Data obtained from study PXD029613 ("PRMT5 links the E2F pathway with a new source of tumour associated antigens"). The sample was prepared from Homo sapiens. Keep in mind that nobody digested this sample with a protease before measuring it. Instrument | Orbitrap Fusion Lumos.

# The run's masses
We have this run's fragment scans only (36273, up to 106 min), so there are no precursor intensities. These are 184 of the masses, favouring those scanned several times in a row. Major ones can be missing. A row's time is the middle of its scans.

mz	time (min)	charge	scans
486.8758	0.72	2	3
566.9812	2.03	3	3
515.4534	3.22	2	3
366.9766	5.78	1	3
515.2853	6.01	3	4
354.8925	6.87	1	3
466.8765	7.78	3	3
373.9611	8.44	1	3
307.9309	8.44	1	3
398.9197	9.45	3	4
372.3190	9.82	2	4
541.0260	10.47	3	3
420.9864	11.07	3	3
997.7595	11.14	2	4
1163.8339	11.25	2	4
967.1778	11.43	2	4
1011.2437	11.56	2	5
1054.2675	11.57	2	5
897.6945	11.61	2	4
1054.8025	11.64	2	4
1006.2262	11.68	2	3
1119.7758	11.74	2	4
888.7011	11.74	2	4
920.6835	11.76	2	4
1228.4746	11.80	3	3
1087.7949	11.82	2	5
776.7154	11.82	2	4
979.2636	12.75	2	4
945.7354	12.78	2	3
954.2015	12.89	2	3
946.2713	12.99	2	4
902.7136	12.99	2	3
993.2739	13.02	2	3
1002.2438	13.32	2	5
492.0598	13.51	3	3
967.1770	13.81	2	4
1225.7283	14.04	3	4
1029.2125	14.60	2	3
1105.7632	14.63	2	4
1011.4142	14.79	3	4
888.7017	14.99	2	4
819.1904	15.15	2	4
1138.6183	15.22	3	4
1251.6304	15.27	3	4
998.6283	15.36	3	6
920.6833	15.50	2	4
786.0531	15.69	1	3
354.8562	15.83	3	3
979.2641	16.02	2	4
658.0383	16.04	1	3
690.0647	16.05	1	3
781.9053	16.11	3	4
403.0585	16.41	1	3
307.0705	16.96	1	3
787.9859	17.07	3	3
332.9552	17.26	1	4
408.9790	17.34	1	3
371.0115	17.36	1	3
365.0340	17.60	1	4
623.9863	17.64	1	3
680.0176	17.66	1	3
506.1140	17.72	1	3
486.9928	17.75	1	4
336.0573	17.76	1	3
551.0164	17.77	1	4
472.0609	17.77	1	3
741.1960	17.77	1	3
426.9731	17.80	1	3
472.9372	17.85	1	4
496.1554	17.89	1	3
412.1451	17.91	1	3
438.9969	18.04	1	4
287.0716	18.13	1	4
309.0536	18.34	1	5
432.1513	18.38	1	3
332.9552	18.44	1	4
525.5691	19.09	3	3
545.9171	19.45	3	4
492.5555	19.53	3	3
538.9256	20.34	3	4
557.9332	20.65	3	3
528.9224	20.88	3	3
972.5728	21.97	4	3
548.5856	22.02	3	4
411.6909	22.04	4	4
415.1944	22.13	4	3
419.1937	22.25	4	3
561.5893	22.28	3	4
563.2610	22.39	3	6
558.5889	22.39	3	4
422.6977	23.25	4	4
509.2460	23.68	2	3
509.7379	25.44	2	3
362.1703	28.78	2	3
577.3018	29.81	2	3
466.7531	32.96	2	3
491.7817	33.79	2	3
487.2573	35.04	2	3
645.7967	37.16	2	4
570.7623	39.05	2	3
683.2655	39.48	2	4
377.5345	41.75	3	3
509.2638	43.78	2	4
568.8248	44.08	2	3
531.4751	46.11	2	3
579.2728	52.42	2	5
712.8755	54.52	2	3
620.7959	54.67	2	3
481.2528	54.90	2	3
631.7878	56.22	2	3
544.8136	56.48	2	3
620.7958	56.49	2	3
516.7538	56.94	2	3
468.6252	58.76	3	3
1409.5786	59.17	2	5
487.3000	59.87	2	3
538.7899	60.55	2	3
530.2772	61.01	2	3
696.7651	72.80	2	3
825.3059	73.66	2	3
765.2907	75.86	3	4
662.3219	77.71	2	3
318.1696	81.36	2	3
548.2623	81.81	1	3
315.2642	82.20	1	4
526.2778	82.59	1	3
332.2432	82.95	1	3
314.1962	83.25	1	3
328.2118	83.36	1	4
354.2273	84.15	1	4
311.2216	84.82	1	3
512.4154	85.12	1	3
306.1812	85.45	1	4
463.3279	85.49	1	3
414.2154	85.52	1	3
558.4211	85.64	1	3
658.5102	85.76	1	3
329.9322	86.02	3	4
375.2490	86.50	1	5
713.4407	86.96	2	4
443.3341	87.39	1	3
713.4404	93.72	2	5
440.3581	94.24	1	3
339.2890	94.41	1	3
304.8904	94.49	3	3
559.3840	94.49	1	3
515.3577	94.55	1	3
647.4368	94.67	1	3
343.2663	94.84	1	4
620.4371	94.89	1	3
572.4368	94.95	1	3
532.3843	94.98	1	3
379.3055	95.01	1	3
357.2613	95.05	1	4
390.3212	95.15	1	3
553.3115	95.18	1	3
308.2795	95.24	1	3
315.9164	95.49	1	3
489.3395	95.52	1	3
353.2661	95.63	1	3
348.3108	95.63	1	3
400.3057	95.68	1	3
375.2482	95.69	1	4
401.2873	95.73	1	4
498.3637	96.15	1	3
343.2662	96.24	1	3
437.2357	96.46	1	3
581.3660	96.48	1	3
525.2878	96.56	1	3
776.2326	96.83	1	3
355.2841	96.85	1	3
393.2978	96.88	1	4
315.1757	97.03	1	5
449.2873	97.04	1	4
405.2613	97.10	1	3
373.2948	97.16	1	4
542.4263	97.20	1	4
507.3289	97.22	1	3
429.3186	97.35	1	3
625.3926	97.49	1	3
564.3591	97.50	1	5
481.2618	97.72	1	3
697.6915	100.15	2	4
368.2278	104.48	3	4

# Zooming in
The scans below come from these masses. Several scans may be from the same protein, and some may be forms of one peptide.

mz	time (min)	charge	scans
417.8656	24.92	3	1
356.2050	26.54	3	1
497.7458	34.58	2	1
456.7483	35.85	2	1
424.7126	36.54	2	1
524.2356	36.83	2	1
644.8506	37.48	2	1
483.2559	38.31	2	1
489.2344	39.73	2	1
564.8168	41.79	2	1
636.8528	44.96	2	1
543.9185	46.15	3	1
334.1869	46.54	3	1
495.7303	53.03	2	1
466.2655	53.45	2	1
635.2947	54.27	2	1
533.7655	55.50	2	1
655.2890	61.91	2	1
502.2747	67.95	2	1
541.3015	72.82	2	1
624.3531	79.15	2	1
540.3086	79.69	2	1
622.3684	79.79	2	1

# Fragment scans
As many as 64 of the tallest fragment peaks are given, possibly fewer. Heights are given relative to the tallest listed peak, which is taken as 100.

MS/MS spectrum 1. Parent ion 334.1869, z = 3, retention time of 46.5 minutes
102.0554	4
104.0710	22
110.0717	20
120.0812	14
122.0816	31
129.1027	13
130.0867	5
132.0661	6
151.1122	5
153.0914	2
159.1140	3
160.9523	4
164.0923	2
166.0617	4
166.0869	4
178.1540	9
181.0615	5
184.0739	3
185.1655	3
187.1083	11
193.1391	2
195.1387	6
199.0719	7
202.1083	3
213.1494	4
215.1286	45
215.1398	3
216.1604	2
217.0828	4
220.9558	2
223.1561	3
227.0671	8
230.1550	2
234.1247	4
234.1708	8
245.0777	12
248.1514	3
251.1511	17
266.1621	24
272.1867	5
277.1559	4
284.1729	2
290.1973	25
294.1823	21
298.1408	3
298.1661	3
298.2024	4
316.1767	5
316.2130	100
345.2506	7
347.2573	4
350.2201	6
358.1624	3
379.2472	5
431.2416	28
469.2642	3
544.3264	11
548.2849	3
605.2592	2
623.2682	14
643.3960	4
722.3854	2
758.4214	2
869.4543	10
Suggested sequence: IEDVIHKF
Probability correct: 99%
Peak identities: y_1 = 166.0869 | y_2 = 294.1823 | y_3 = 431.2416 | y_4 = 544.3264 | y_5 = 643.3960 | y_6 = 758.4214 | b_3 = 358.1624 | y_2-NH3 = 277.1559 | y_7-H2O = 869.4543 | a_2 = 215.1398 | internal VIH = 350.2201 | internal IHK = 379.2472 | imm. E = 102.0554 | imm. H = 110.0717 | imm. F = 120.0812

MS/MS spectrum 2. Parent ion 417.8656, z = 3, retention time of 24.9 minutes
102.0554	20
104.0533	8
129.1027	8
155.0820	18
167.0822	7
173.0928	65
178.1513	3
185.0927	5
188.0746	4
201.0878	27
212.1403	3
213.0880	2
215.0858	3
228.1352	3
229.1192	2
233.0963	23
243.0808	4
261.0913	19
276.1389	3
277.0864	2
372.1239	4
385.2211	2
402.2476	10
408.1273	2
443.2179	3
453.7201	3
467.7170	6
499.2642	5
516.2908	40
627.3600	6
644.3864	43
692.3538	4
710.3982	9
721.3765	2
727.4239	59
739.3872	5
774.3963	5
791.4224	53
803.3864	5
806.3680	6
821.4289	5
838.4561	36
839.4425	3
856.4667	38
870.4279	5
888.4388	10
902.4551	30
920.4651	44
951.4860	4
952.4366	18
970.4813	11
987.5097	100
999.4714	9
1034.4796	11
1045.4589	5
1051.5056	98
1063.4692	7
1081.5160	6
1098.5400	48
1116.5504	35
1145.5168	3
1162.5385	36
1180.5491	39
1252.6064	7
Suggested sequence: AEMEM[+15.9949]KNRQV
Probability correct: 99%
Peak identities: y_3 = 402.2476 | y_4 = 516.2908 | y_5 = 644.3864 | y_6 = 791.4224 | y_7 = 920.4651 | y_8 = 1051.5056 | y_9 = 1180.5491 | b_2 = 201.0878 | y_2-H2O = 228.1352 | y_2-NH3 = 229.1192 | y_3-NH3 = 385.2211 | y_4-NH3 = 499.2642 | y_5-NH3 = 627.3600 | y_6-CH4SO = 727.4239 | y_6-NH3 = 774.3963 | y_7-CH4SO = 856.4667 | y_7-H2O = 902.4551 | y_8-CH4SO = 987.5097 | y_8-NH3 = 1034.4796 | y_9-CH4SO = 1116.5504 | y_9-H2O = 1162.5385 | a_2 = 173.0928 | internal EM-CO = 233.0963 | internal EM-H2O = 243.0808 | internal EM = 261.0913 | internal M[+15.9949]K = 276.1389 | internal EM[+15.9949] = 277.0864 | internal MEM[+15.9949] = 408.1273 | imm. E = 102.0554 | imm. M = 104.0533

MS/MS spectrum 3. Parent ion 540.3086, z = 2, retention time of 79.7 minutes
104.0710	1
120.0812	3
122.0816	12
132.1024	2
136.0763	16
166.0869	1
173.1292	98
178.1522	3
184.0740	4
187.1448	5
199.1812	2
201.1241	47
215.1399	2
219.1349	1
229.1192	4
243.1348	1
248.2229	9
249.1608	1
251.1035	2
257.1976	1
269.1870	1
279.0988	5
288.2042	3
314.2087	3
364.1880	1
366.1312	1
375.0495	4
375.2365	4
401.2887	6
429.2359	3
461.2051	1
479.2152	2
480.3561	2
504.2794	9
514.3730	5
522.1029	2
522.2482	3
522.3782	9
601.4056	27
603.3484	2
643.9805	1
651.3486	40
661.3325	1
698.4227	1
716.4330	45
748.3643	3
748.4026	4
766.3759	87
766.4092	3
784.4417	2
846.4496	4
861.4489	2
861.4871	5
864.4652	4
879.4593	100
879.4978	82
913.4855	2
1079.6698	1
Suggested sequence: SLYDSIIRI
Probability correct: 99%
Peak identities: y_1 = 132.1024 | y_2 = 288.2042 | y_3 = 401.2887 | y_4 = 514.3730 | y_5 = 601.4056 | y_6 = 716.4330 | y_7 = 879.4978 | b_2 = 201.1241 | b_3 = 364.1880 | b_4 = 479.2152 | y_6-H2O = 698.4227 | y_7-H2O = 861.4871 | b_4-H2O = 461.2051 | a_2 = 173.1292 | internal YD-CO = 251.1035 | internal YD = 279.0988 | internal YDS = 366.1312 | imm. Y = 136.0763
Another precursor seems to contribute: SLLDFERSL/2 at m/z 540.29, with y_2 = 219.1349 | b_3 = 314.2087 | y_3 = 375.2365 | b_4 = 429.2359 | y_4 = 504.2794 | y_5 = 651.3486 | y_6 = 766.3759 | b_7 = 861.4489 | y_7 = 879.4593

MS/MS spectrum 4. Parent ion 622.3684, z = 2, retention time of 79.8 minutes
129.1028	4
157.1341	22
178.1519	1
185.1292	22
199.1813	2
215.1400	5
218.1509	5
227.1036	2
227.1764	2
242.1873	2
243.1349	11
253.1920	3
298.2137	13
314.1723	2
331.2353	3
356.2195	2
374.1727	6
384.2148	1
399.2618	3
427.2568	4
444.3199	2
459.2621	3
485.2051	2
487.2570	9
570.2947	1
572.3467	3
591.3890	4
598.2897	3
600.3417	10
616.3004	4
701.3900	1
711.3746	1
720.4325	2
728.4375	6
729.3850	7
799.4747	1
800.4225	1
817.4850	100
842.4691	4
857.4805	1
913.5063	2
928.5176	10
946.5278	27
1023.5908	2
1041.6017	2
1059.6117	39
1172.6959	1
Suggested sequence: ALLEPEFILKA
Probability correct: 99%
Peak identities: y_2 = 218.1509 | y_3 = 331.2353 | y_4 = 444.3199 | y_5 = 591.3890 | y_6 = 720.4325 | y_7 = 817.4850 | y_8 = 946.5278 | y_9 = 1059.6117 | y_10 = 1172.6959 | b_2 = 185.1292 | b_3 = 298.2137 | b_4 = 427.2568 | b_7 = 800.4225 | b_8 = 913.5063 | y_7-H2O = 799.4747 | y_8-H2O = 928.5176 | y_9-H2O = 1041.6017 | a_2 = 157.1341 | a_4 = 399.2618 | internal LL-CO = 199.1813 | internal LE-CO = 215.1400 | internal EP = 227.1036 | internal LL = 227.1764 | internal LK = 242.1873 | internal LE = 243.1349 | internal LLE = 356.2195 | internal PEF = 374.1727 | internal PEFI = 487.2570 | internal PEFIL = 600.3417 | internal PEFILK = 728.4375

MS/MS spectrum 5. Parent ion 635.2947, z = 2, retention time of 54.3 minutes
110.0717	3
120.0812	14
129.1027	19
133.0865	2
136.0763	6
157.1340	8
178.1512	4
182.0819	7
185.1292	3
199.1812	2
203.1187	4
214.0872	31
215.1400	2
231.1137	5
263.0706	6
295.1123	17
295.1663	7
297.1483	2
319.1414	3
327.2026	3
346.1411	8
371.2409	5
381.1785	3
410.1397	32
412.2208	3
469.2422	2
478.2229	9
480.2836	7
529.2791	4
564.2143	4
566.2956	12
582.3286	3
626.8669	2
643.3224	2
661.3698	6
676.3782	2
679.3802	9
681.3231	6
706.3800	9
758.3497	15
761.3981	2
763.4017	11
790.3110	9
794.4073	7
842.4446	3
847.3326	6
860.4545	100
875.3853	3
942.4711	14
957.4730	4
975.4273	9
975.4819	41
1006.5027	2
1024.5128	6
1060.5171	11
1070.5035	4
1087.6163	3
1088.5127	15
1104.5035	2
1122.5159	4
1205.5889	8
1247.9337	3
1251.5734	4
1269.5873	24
Suggested sequence: FM[+15.9949]DPGPEGKLY
Probability correct: 99%
Peak identities: y_1 = 182.0819 | y_2 = 295.1663 | y_4 = 480.2836 | y_6 = 706.3800 | y_7 = 763.4017 | y_8 = 860.4545 | y_9 = 975.4819 | y_10 = 1122.5159 | b_2 = 295.1123 | b_3 = 410.1397 | b_5 = 564.2143 | b_7 = 790.3110 | b_8 = 847.3326 | b_9 = 975.4273 | b_10 = 1088.5127 | y_8-H2O = 842.4446 | y_9-H2O = 957.4730 | y_10-H2O = 1104.5035 | b_2-CH4SO = 231.1137 | b_3-CH4SO = 346.1411 | b_10-CH4SO = 1024.5128 | b_10-H2O = 1070.5035 | a_10 = 1060.5171 | p = 1269.5873 | internal M[+15.9949]D = 263.0706 | internal PGPE = 381.1785 | internal PEGK = 412.2208 | internal PGPEGK = 566.2956 | imm. F = 120.0812 | imm. Y = 136.0763

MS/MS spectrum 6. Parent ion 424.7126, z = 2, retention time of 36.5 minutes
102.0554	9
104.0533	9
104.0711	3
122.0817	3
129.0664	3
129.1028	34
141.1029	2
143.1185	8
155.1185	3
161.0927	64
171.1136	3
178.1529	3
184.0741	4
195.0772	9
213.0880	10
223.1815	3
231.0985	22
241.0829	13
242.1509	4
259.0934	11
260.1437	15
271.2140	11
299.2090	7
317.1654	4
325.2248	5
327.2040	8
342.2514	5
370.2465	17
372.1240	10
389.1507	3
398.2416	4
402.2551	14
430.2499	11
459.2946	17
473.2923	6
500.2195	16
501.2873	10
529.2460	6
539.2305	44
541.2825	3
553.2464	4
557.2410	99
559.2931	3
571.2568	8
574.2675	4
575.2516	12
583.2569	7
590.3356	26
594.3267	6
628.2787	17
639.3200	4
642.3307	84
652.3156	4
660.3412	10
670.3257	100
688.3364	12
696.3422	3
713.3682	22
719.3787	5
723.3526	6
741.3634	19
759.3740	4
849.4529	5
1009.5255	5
Suggested sequence: EEMKGIAA
Probability correct: 99%
Peak identities: y_2 = 161.0927 | y_5 = 459.2946 | y_6 = 590.3356 | y_7 = 719.3787 | b_2 = 259.0934 | b_5 = 575.2516 | b_6 = 688.3364 | b_7 = 759.3740 | b_2-H2O = 241.0829 | b_3-H2O = 372.1240 | b_4-H2O = 500.2195 | b_5-H2O = 557.2410 | b_6-H2O = 670.3257 | b_7-H2O = 741.3634 | a_1 = 102.0554 | a_2 = 231.0985 | a_6 = 660.3412 | internal GI-CO = 143.1185 | internal GI = 171.1136 | internal GIA = 242.1509 | internal MK = 260.1437 | internal KGI = 299.2090 | internal MKG = 317.1654 | internal KGIA = 370.2465 | internal MKGI = 430.2499 | imm. M = 104.0533

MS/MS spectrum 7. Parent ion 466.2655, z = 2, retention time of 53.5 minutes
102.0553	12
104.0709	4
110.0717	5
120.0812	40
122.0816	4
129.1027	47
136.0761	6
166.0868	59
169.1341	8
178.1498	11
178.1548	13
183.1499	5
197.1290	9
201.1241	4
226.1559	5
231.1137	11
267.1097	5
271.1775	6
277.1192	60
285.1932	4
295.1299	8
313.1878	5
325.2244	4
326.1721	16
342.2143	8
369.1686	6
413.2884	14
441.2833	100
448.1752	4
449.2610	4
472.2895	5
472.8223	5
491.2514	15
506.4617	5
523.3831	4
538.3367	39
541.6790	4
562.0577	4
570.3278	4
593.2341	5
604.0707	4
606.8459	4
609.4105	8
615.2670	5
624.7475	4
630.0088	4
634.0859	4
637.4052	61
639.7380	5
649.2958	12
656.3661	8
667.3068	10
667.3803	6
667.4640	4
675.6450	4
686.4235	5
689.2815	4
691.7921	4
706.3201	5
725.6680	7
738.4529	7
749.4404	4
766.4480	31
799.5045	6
Suggested sequence: KAAAVPVEF
Probability correct: 99%
Peak identities: y_1 = 166.0868 | y_2 = 295.1299 | y_4 = 491.2514 | b_3 = 271.1775 | b_4 = 342.2143 | b_5 = 441.2833 | b_6 = 538.3367 | b_7 = 637.4052 | b_8 = 766.4480 | y_2-H2O = 277.1192 | a_5 = 413.2884 | a_7 = 609.4105 | a_8 = 738.4529 | internal VP-CO = 169.1341 | internal VP = 197.1290 | internal AAAV = 313.1878 | internal PVE = 326.1721 | imm. E = 102.0553 | imm. F = 120.0812

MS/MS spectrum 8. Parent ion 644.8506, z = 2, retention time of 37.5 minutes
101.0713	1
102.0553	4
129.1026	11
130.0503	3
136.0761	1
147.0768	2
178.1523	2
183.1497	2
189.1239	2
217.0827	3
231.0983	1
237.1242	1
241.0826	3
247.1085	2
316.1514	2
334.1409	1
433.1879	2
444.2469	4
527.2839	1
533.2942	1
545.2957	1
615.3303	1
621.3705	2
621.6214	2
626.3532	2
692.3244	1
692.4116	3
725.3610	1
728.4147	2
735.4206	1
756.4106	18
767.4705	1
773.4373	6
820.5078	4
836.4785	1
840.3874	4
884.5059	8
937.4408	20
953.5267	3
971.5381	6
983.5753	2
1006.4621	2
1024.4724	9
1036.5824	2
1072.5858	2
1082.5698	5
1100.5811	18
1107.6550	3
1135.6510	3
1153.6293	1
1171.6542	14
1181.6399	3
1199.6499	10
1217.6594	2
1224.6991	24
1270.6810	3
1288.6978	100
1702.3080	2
Suggested sequence: REM[+15.9949]PLLKSEVA
Probability correct: 99%
Peak identities: y_2 = 189.1239 | y_5 = 533.2942 | b_3 = 433.1879 | b_6 = 756.4106 | b_7 = 884.5059 | b_8 = 971.5381 | b_9 = 1100.5811 | b_10 = 1199.6499 | b_6-CH4SO = 692.4116 | b_7-CH4SO = 820.5078 | b_8-H2O = 953.5267 | b_9-CH4SO = 1036.5824 | b_9-H2O = 1082.5698 | b_10-CH4SO = 1135.6510 | b_10-H2O = 1181.6399 | a_6 = 728.4147 | a_9 = 1072.5858 | a_10 = 1171.6542 | p = 1288.6978 | internal SEV = 316.1514 | internal KSEV = 444.2469 | imm. E = 102.0553

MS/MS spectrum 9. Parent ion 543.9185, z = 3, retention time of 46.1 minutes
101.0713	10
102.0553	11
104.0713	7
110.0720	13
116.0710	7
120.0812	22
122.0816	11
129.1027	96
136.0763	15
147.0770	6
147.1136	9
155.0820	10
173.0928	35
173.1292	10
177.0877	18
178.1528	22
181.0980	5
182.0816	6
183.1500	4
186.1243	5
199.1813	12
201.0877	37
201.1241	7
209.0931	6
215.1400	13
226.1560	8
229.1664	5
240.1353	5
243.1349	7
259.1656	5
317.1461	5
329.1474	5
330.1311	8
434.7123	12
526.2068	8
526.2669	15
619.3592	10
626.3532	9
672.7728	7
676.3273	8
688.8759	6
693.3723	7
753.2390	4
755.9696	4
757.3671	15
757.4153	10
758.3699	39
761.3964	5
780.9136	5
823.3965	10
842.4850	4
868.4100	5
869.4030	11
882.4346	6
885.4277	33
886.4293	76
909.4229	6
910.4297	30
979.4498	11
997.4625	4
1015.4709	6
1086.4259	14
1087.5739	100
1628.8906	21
Suggested sequence: unknown

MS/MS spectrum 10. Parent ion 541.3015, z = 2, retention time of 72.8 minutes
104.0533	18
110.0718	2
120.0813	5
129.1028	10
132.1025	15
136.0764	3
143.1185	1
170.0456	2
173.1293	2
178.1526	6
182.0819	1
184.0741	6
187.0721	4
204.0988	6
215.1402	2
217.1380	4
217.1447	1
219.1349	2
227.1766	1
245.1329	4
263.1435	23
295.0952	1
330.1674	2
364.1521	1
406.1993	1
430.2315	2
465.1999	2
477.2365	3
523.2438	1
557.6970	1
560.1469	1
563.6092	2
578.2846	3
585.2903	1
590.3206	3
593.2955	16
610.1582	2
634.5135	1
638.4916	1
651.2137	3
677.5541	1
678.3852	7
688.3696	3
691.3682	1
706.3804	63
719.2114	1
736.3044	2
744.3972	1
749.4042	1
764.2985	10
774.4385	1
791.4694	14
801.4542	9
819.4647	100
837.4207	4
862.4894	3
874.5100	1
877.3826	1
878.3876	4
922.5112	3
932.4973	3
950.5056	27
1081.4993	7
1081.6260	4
Suggested sequence: KTAEYILML
Probability correct: 99%
Peak identities: y_1 = 132.1025 | y_2 = 263.1435 | b_4 = 430.2315 | b_5 = 593.2955 | b_6 = 706.3804 | b_7 = 819.4647 | b_8 = 950.5056 | y_2-H2O = 245.1329 | b_6-H2O = 688.3696 | b_7-H2O = 801.4542 | b_8-H2O = 932.4973 | a_6 = 678.3852 | a_7 = 791.4694 | a_8 = 922.5112 | internal IL = 227.1766 | internal AEY = 364.1521 | internal EYI = 406.1993 | internal TAEY = 465.1999 | internal AEYI = 477.2365 | imm. M = 104.0533 | imm. Y = 136.0764

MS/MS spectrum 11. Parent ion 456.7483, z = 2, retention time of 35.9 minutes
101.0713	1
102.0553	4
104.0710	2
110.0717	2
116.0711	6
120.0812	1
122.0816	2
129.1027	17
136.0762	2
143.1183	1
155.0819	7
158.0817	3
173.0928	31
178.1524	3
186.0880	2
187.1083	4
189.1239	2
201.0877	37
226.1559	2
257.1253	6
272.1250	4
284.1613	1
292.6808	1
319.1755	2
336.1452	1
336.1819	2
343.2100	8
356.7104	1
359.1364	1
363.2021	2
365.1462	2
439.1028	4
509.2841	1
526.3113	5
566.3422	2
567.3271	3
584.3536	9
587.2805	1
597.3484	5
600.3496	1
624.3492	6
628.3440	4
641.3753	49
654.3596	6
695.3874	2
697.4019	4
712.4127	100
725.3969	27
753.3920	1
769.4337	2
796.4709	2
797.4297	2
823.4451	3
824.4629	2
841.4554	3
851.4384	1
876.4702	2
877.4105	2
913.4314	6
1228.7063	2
Suggested sequence: AEAGPRKSP
Probability correct: 98%
Peak identities: y_1 = 116.0711 | y_5 = 584.3536 | y_5²⁺ = 292.6808 | y_6 = 641.3753 | y_7 = 712.4127 | y_7²⁺ = 356.7104 | y_8 = 841.4554 | b_2 = 201.0877 | b_3 = 272.1250 | b_8 = 797.4297 | y_5-H2O = 566.3422 | y_5-NH3 = 567.3271 | y_6-NH3 = 624.3492 | y_7-NH3 = 695.3874 | y_8-H2O = 823.4451 | a_2 = 173.0928 | a_8 = 769.4337 | internal GP = 155.0819 | imm. E = 102.0553

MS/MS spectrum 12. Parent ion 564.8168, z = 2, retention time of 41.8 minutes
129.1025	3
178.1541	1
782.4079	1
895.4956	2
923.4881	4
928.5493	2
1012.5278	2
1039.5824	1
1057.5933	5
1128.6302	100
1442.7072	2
Suggested sequence: AERQRWLVA
Probability correct: 90%
Peak identities: y_7 = 928.5493 | y_8 = 1057.5933 | b_8 = 1039.5824 | b_7-NH3 = 923.4881 | p = 1128.6302

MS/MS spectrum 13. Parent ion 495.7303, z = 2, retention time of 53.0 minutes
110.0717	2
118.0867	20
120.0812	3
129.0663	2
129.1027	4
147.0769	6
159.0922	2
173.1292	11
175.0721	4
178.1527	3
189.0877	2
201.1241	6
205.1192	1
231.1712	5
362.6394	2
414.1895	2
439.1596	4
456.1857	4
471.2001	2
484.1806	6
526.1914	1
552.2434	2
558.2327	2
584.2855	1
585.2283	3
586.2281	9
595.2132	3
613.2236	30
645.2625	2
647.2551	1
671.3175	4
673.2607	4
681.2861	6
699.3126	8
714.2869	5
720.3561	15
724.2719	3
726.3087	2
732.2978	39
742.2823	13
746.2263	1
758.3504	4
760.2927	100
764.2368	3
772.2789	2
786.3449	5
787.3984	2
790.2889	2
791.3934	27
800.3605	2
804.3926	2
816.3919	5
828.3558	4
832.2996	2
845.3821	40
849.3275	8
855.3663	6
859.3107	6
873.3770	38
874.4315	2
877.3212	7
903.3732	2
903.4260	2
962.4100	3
Suggested sequence: SSDGHEFIV
Probability correct: 99%
Peak identities: y_1 = 118.0867 | y_2 = 231.1712 | y_7 = 816.3919 | y_8 = 903.4260 | b_2 = 175.0721 | b_5 = 484.1806 | b_6 = 613.2236 | b_7 = 760.2927 | b_8 = 873.3770 | b_6-H2O = 595.2132 | b_7-H2O = 742.2823 | b_8-H2O = 855.3663 | a_2 = 147.0769 | a_5 = 456.1857 | a_6 = 585.2283 | a_7 = 732.2978 | a_8 = 845.3821 | internal DGHE = 439.1596 | internal GHEF = 471.2001 | imm. H = 110.0717 | imm. F = 120.0812

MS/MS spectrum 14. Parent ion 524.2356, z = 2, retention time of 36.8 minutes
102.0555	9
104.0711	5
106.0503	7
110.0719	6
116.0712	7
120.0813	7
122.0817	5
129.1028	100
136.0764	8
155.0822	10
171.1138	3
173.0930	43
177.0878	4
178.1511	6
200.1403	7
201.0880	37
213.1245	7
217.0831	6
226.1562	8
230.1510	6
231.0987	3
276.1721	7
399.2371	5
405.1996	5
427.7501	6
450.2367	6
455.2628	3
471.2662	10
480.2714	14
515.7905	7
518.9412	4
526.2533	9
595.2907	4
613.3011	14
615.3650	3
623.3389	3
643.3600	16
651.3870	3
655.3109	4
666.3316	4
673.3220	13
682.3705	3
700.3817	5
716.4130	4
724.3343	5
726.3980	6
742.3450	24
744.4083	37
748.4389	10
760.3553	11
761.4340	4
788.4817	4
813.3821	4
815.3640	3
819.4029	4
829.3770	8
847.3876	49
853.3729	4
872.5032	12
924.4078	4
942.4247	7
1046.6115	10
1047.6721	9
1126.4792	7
Suggested sequence: AESSFKYES
Probability correct: 99%
Peak identities: y_1 = 106.0503 | y_4 = 526.2533 | y_5 = 673.3220 | y_6 = 760.3553 | y_7 = 847.3876 | b_2 = 201.0880 | b_7 = 813.3821 | b_8 = 942.4247 | y_2-H2O = 217.0831 | y_5-H2O = 655.3109 | y_6-H2O = 742.3450 | y_7-H2O = 829.3770 | b_8-H2O = 924.4078 | a_2 = 173.0930 | internal SSFK = 450.2367 | imm. E = 102.0555 | imm. F = 120.0813 | imm. Y = 136.0764

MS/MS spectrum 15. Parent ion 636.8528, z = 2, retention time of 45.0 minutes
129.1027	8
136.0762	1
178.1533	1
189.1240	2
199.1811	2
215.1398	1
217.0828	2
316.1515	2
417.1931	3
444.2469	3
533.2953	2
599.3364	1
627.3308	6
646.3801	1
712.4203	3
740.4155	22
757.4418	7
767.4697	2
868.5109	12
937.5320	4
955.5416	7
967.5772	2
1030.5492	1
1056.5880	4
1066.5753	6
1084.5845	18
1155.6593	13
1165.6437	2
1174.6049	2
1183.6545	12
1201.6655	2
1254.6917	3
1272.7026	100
Against scan 8, this peptide measures about 16.00 Da lighter. The peaks in common include that scan's y_2 and y_5. Moved by the same mass: that scan's b_3 to 417.1931, b_6 to 740.4155, b_7 to 868.5109, b_8 to 955.5416, b_9 to 1084.5845.
Suggested sequence: REMPLLKSEVA
Probability correct: 99%
Peak identities: y_2 = 189.1240 | y_5 = 533.2953 | y_6 = 646.3801 | b_3 = 417.1931 | b_5 = 627.3308 | b_6 = 740.4155 | b_7 = 868.5109 | b_8 = 955.5416 | b_9 = 1084.5845 | b_10 = 1183.6545 | b_8-H2O = 937.5320 | b_9-H2O = 1066.5753 | b_10-H2O = 1165.6437 | a_5 = 599.3364 | a_6 = 712.4203 | a_9 = 1056.5880 | a_10 = 1155.6593 | p = 1272.7026 | internal SEV = 316.1515 | internal KSEV = 444.2469

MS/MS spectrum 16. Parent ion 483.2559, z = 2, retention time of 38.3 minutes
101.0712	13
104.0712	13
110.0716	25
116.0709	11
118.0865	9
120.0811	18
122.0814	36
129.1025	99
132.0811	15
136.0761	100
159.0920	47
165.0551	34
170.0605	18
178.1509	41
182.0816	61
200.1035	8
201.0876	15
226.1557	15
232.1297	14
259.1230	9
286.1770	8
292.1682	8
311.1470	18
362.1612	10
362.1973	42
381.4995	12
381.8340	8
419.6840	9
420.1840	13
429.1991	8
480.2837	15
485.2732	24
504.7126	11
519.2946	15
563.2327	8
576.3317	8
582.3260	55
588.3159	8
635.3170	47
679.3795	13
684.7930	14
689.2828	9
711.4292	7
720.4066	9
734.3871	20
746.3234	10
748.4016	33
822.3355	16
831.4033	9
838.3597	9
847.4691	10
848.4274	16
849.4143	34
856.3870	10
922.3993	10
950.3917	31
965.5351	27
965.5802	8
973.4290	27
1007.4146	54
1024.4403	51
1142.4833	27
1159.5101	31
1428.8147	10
Suggested sequence: no confident match

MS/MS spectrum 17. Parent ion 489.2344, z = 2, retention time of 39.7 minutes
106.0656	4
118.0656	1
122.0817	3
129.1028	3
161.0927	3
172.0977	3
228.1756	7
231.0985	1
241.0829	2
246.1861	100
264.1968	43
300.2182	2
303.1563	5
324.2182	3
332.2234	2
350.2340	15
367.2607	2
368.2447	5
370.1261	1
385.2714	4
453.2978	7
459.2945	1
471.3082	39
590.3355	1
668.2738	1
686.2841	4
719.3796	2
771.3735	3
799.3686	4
Compared with scan 6, the neutral mass is about 129.04 Da heavier. The peaks in common include that scan's y_2, y_5, y_6 and y_7.
Suggested sequence: EEEMKGIAA
Probability correct: 90%
Peak identities: y_2 = 161.0927 | y_5 = 459.2945 | y_6 = 590.3355 | y_7 = 719.3796 | b_2-H2O = 241.0829 | b_3-H2O = 370.1261 | b_6-H2O = 686.2841 | b_7-H2O = 799.3686 | a_2 = 231.0985

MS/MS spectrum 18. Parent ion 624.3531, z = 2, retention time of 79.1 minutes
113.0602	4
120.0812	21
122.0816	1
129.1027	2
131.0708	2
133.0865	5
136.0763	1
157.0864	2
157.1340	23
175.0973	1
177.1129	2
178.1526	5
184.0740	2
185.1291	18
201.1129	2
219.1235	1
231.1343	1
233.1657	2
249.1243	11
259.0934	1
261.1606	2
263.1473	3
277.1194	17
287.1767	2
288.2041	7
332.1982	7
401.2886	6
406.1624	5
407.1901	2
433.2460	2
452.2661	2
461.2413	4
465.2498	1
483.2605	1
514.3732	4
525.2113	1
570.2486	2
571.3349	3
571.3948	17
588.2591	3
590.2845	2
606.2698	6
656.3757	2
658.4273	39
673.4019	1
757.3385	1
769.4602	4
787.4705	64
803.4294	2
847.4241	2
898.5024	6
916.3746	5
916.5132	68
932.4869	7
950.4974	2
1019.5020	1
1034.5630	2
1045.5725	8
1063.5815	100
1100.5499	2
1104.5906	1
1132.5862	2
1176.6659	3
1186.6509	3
Suggested sequence: ALFEESGLIRI
Probability correct: 99%
Peak identities: y_2 = 288.2041 | y_3 = 401.2886 | y_4 = 514.3732 | y_5 = 571.3948 | y_6 = 658.4273 | y_7 = 787.4705 | y_8 = 916.5132 | y_9 = 1063.5815 | y_10 = 1176.6659 | b_2 = 185.1291 | b_3 = 332.1982 | b_4 = 461.2413 | b_5 = 590.2845 | b_8 = 847.4241 | y_7-H2O = 769.4602 | y_8-H2O = 898.5024 | y_9-H2O = 1045.5725 | a_2 = 157.1340 | a_4 = 433.2460 | internal LF-CO = 233.1657 | internal FE-CO = 249.1243 | internal EE = 259.0934 | internal LF = 261.1606 | internal FE = 277.1194 | internal FEE = 406.1624 | imm. F = 120.0812

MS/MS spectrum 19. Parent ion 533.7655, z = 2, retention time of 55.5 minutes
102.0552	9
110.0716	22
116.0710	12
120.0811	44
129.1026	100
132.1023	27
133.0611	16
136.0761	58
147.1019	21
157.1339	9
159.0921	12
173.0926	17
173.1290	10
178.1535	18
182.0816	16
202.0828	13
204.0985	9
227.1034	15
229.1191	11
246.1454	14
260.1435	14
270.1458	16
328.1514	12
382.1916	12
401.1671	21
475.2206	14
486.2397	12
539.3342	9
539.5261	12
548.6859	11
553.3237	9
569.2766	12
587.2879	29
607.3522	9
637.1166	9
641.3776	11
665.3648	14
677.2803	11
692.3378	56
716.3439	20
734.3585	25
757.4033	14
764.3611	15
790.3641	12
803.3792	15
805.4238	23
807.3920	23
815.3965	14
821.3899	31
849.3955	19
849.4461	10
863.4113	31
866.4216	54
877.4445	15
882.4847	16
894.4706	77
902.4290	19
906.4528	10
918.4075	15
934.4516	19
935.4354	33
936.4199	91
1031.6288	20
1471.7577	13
Suggested sequence: KMPETFSNL
Probability correct: 99%
Peak identities: y_1 = 132.1023 | y_2 = 246.1454 | y_7 = 807.3920 | b_2 = 260.1435 | b_4 = 486.2397 | b_5 = 587.2879 | b_6 = 734.3585 | b_7 = 821.3899 | b_8 = 935.4354 | y_2-NH3 = 229.1191 | y_7-NH3 = 790.3641 | b_5-H2O = 569.2766 | b_6-H2O = 716.3439 | b_7-H2O = 803.3792 | b_8-NH3 = 918.4075 | internal PET = 328.1514 | internal PETF = 475.2206 | imm. E = 102.0552 | imm. F = 120.0811

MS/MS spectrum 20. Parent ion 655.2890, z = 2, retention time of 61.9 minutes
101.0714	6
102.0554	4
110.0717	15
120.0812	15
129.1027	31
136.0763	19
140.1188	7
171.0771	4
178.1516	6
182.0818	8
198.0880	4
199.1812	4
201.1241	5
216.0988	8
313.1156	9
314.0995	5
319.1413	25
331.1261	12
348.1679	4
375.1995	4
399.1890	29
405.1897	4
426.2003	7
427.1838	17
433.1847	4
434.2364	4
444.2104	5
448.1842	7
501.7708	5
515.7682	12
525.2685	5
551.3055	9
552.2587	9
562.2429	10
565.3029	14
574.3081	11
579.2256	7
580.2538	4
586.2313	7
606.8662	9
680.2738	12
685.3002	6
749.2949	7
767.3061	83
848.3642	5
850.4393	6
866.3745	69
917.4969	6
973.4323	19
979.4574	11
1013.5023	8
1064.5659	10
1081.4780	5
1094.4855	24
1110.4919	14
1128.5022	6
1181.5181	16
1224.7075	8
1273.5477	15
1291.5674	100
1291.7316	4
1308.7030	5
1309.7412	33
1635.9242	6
Suggested sequence: QSDIVSTMEHY
Probability correct: 99%
Peak identities: y_1 = 182.0818 | y_2 = 319.1413 | y_3 = 448.1842 | y_4 = 579.2256 | y_5 = 680.2738 | y_6 = 767.3061 | y_7 = 866.3745 | y_8 = 979.4574 | y_9 = 1094.4855 | y_10 = 1181.5181 | b_2 = 216.0988 | b_3 = 331.1261 | b_4 = 444.2104 | b_10 = 1128.5022 | y_6-H2O = 749.2949 | y_7-H2O = 848.3642 | b_2-H2O = 198.0880 | b_3-H2O = 313.1156 | b_3-NH3 = 314.0995 | b_4-H2O = 426.2003 | b_4-NH3 = 427.1838 | b_5-H2O = 525.2685 | b_9-H2O = 973.4323 | b_10-H2O = 1110.4919 | a_1 = 101.0714 | imm. E = 102.0554 | imm. H = 110.0717 | imm. Y = 136.0763

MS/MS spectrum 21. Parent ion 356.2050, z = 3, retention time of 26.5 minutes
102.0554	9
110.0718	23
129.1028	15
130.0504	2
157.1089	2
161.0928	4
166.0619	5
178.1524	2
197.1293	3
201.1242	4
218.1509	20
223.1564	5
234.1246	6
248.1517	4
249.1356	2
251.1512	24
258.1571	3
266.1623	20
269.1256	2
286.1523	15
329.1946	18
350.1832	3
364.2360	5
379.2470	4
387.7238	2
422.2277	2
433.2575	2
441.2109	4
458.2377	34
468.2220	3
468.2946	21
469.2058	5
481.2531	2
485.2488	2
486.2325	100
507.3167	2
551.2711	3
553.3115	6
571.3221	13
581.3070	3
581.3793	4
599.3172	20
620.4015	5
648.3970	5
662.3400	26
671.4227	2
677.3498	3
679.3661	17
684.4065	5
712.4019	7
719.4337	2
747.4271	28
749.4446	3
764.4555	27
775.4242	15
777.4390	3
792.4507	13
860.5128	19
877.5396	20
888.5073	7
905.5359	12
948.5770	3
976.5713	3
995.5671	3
Suggested sequence: REAEILHKA
Probability correct: 99%
Peak identities: y_2 = 218.1509 | y_4 = 468.2946 | y_5 = 581.3793 | b_2 = 286.1523 | b_4 = 486.2325 | b_5 = 599.3172 | b_6 = 712.4019 | y_2-NH3 = 201.1242 | b_2-NH3 = 269.1256 | b_4-H2O = 468.2220 | b_4-NH3 = 469.2058 | b_5-H2O = 581.3070 | a_2 = 258.1571 | a_3 = 329.1946 | a_4 = 458.2377 | a_5 = 571.3221 | a_6 = 684.4065 | internal ILH = 364.2360 | internal LHK = 379.2470 | imm. E = 102.0554 | imm. H = 110.0718

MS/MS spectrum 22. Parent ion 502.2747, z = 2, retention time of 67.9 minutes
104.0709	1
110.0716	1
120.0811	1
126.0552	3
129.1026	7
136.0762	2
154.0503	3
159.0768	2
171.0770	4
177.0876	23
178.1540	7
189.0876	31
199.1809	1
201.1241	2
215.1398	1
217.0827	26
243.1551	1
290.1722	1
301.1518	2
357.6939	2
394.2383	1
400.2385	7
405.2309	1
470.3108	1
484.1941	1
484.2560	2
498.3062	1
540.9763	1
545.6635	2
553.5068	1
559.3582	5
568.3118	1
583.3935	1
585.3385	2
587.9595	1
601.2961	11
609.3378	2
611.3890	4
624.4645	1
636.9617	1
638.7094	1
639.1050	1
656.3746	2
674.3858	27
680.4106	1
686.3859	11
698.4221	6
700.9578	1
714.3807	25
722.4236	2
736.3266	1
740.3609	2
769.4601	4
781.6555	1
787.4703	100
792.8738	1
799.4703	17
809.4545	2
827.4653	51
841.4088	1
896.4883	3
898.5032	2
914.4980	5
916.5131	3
Suggested sequence: SELDRLLSA
Probability correct: 99%
Peak identities: y_2 = 177.0876 | y_3 = 290.1722 | y_5 = 559.3582 | y_6 = 674.3858 | y_7 = 787.4703 | y_7²⁺ = 394.2383 | y_8 = 916.5131 | b_2 = 217.0827 | b_5 = 601.2961 | b_5²⁺ = 301.1518 | b_6 = 714.3807 | b_6²⁺ = 357.6939 | b_7 = 827.4653 | b_8 = 914.4980 | y_2-H2O = 159.0768 | y_6-H2O = 656.3746 | y_7-H2O = 769.4601 | y_8-H2O = 898.5032 | b_7-H2O = 809.4545 | b_7-H2O²⁺ = 405.2309 | b_8-H2O = 896.4883 | a_2 = 189.0876 | a_6 = 686.3859 | a_7 = 799.4703 | internal LS = 201.1241 | internal RLLS = 470.3108 | internal LDRL = 498.3062

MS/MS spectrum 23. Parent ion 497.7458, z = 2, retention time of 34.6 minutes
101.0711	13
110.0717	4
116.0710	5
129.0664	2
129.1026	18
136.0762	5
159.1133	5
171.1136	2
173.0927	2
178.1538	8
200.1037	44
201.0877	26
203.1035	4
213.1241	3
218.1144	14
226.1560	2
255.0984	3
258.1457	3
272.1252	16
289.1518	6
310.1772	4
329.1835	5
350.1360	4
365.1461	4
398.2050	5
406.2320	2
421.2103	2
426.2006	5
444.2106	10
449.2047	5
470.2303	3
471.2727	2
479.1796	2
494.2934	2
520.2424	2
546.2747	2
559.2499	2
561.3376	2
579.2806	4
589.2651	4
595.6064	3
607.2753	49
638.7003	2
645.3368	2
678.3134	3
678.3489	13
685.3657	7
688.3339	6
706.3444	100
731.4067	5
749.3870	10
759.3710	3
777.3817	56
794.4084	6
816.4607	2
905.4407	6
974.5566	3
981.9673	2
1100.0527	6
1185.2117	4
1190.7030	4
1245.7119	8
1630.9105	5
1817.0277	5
Suggested sequence: KEADYVAQA
Probability correct: 99%
Peak identities: y_2 = 218.1144 | y_3 = 289.1518 | b_2 = 258.1457 | b_3 = 329.1835 | b_4 = 444.2106 | b_5 = 607.2753 | b_6 = 706.3444 | b_7 = 777.3817 | b_8 = 905.4407 | y_2-H2O = 200.1037 | y_2-NH3 = 201.0877 | y_3-NH3 = 272.1252 | b_4-H2O = 426.2006 | b_5-H2O = 589.2651 | b_6-H2O = 688.3339 | b_7-H2O = 759.3710 | a_5 = 579.2806 | a_6 = 678.3489 | a_7 = 749.3870 | internal VA = 171.1136 | internal ADY = 350.1360 | internal ADYV = 449.2047 | internal EADY = 479.1796 | imm. Q = 101.0711 | imm. Y = 136.0762

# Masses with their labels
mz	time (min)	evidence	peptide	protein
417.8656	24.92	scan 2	AEMEM[+15.9949]KNRQV	CRNKL1
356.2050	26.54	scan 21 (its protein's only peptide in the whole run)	REAEILHKA	RIPK2 (rests on one peptide)
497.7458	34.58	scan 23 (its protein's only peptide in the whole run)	KEADYVAQA	HEBP1 (rests on one peptide)
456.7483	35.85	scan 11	AEAGPRKSP	PCNT
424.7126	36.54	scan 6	EEMKGIAA	ASAH1
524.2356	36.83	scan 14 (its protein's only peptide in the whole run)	AESSFKYES	C9orf72 (rests on one peptide)
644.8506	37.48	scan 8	REM[+15.9949]PLLKSEVA	EXOSC10
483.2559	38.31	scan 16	not assigned	-
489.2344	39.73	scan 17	EEEMKGIAA	ASAH1
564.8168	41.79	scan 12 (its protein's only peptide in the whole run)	AERQRWLVA	PLEKHA3 (or a close relative) (rests on one peptide)
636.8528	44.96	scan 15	REMPLLKSEVA	EXOSC10
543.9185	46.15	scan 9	not assigned	-
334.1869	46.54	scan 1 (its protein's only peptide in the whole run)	IEDVIHKF	DLGAP5 (rests on one peptide)
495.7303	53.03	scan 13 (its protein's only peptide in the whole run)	SSDGHEFIV	ELOC (rests on one peptide)
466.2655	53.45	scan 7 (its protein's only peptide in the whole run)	KAAAVPVEF	IDH3B (rests on one peptide)
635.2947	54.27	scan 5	FM[+15.9949]DPGPEGKLY	PHKA1
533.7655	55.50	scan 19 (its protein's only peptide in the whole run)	KMPETFSNL	NDFIP1 (rests on one peptide)
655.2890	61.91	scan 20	QSDIVSTMEHY	STN1
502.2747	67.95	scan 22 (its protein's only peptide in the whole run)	SELDRLLSA	PLEKHM2 (rests on one peptide)
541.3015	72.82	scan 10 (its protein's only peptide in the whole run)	KTAEYILML	MLXIPL (rests on one peptide)
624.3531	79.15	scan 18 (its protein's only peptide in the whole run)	ALFEESGLIRI	CELSR3 (rests on one peptide)
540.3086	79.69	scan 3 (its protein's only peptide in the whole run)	SLYDSIIRI	CLCN2 (rests on one peptide)
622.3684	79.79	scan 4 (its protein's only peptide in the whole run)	ALLEPEFILKA	TEP1 (rests on one peptide)

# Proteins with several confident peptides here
- Scans 6 and 17: 2 peptides of Acid ceramidase (ASAH1, Q13510). These scans cover residues 113-121 of its 395 residues.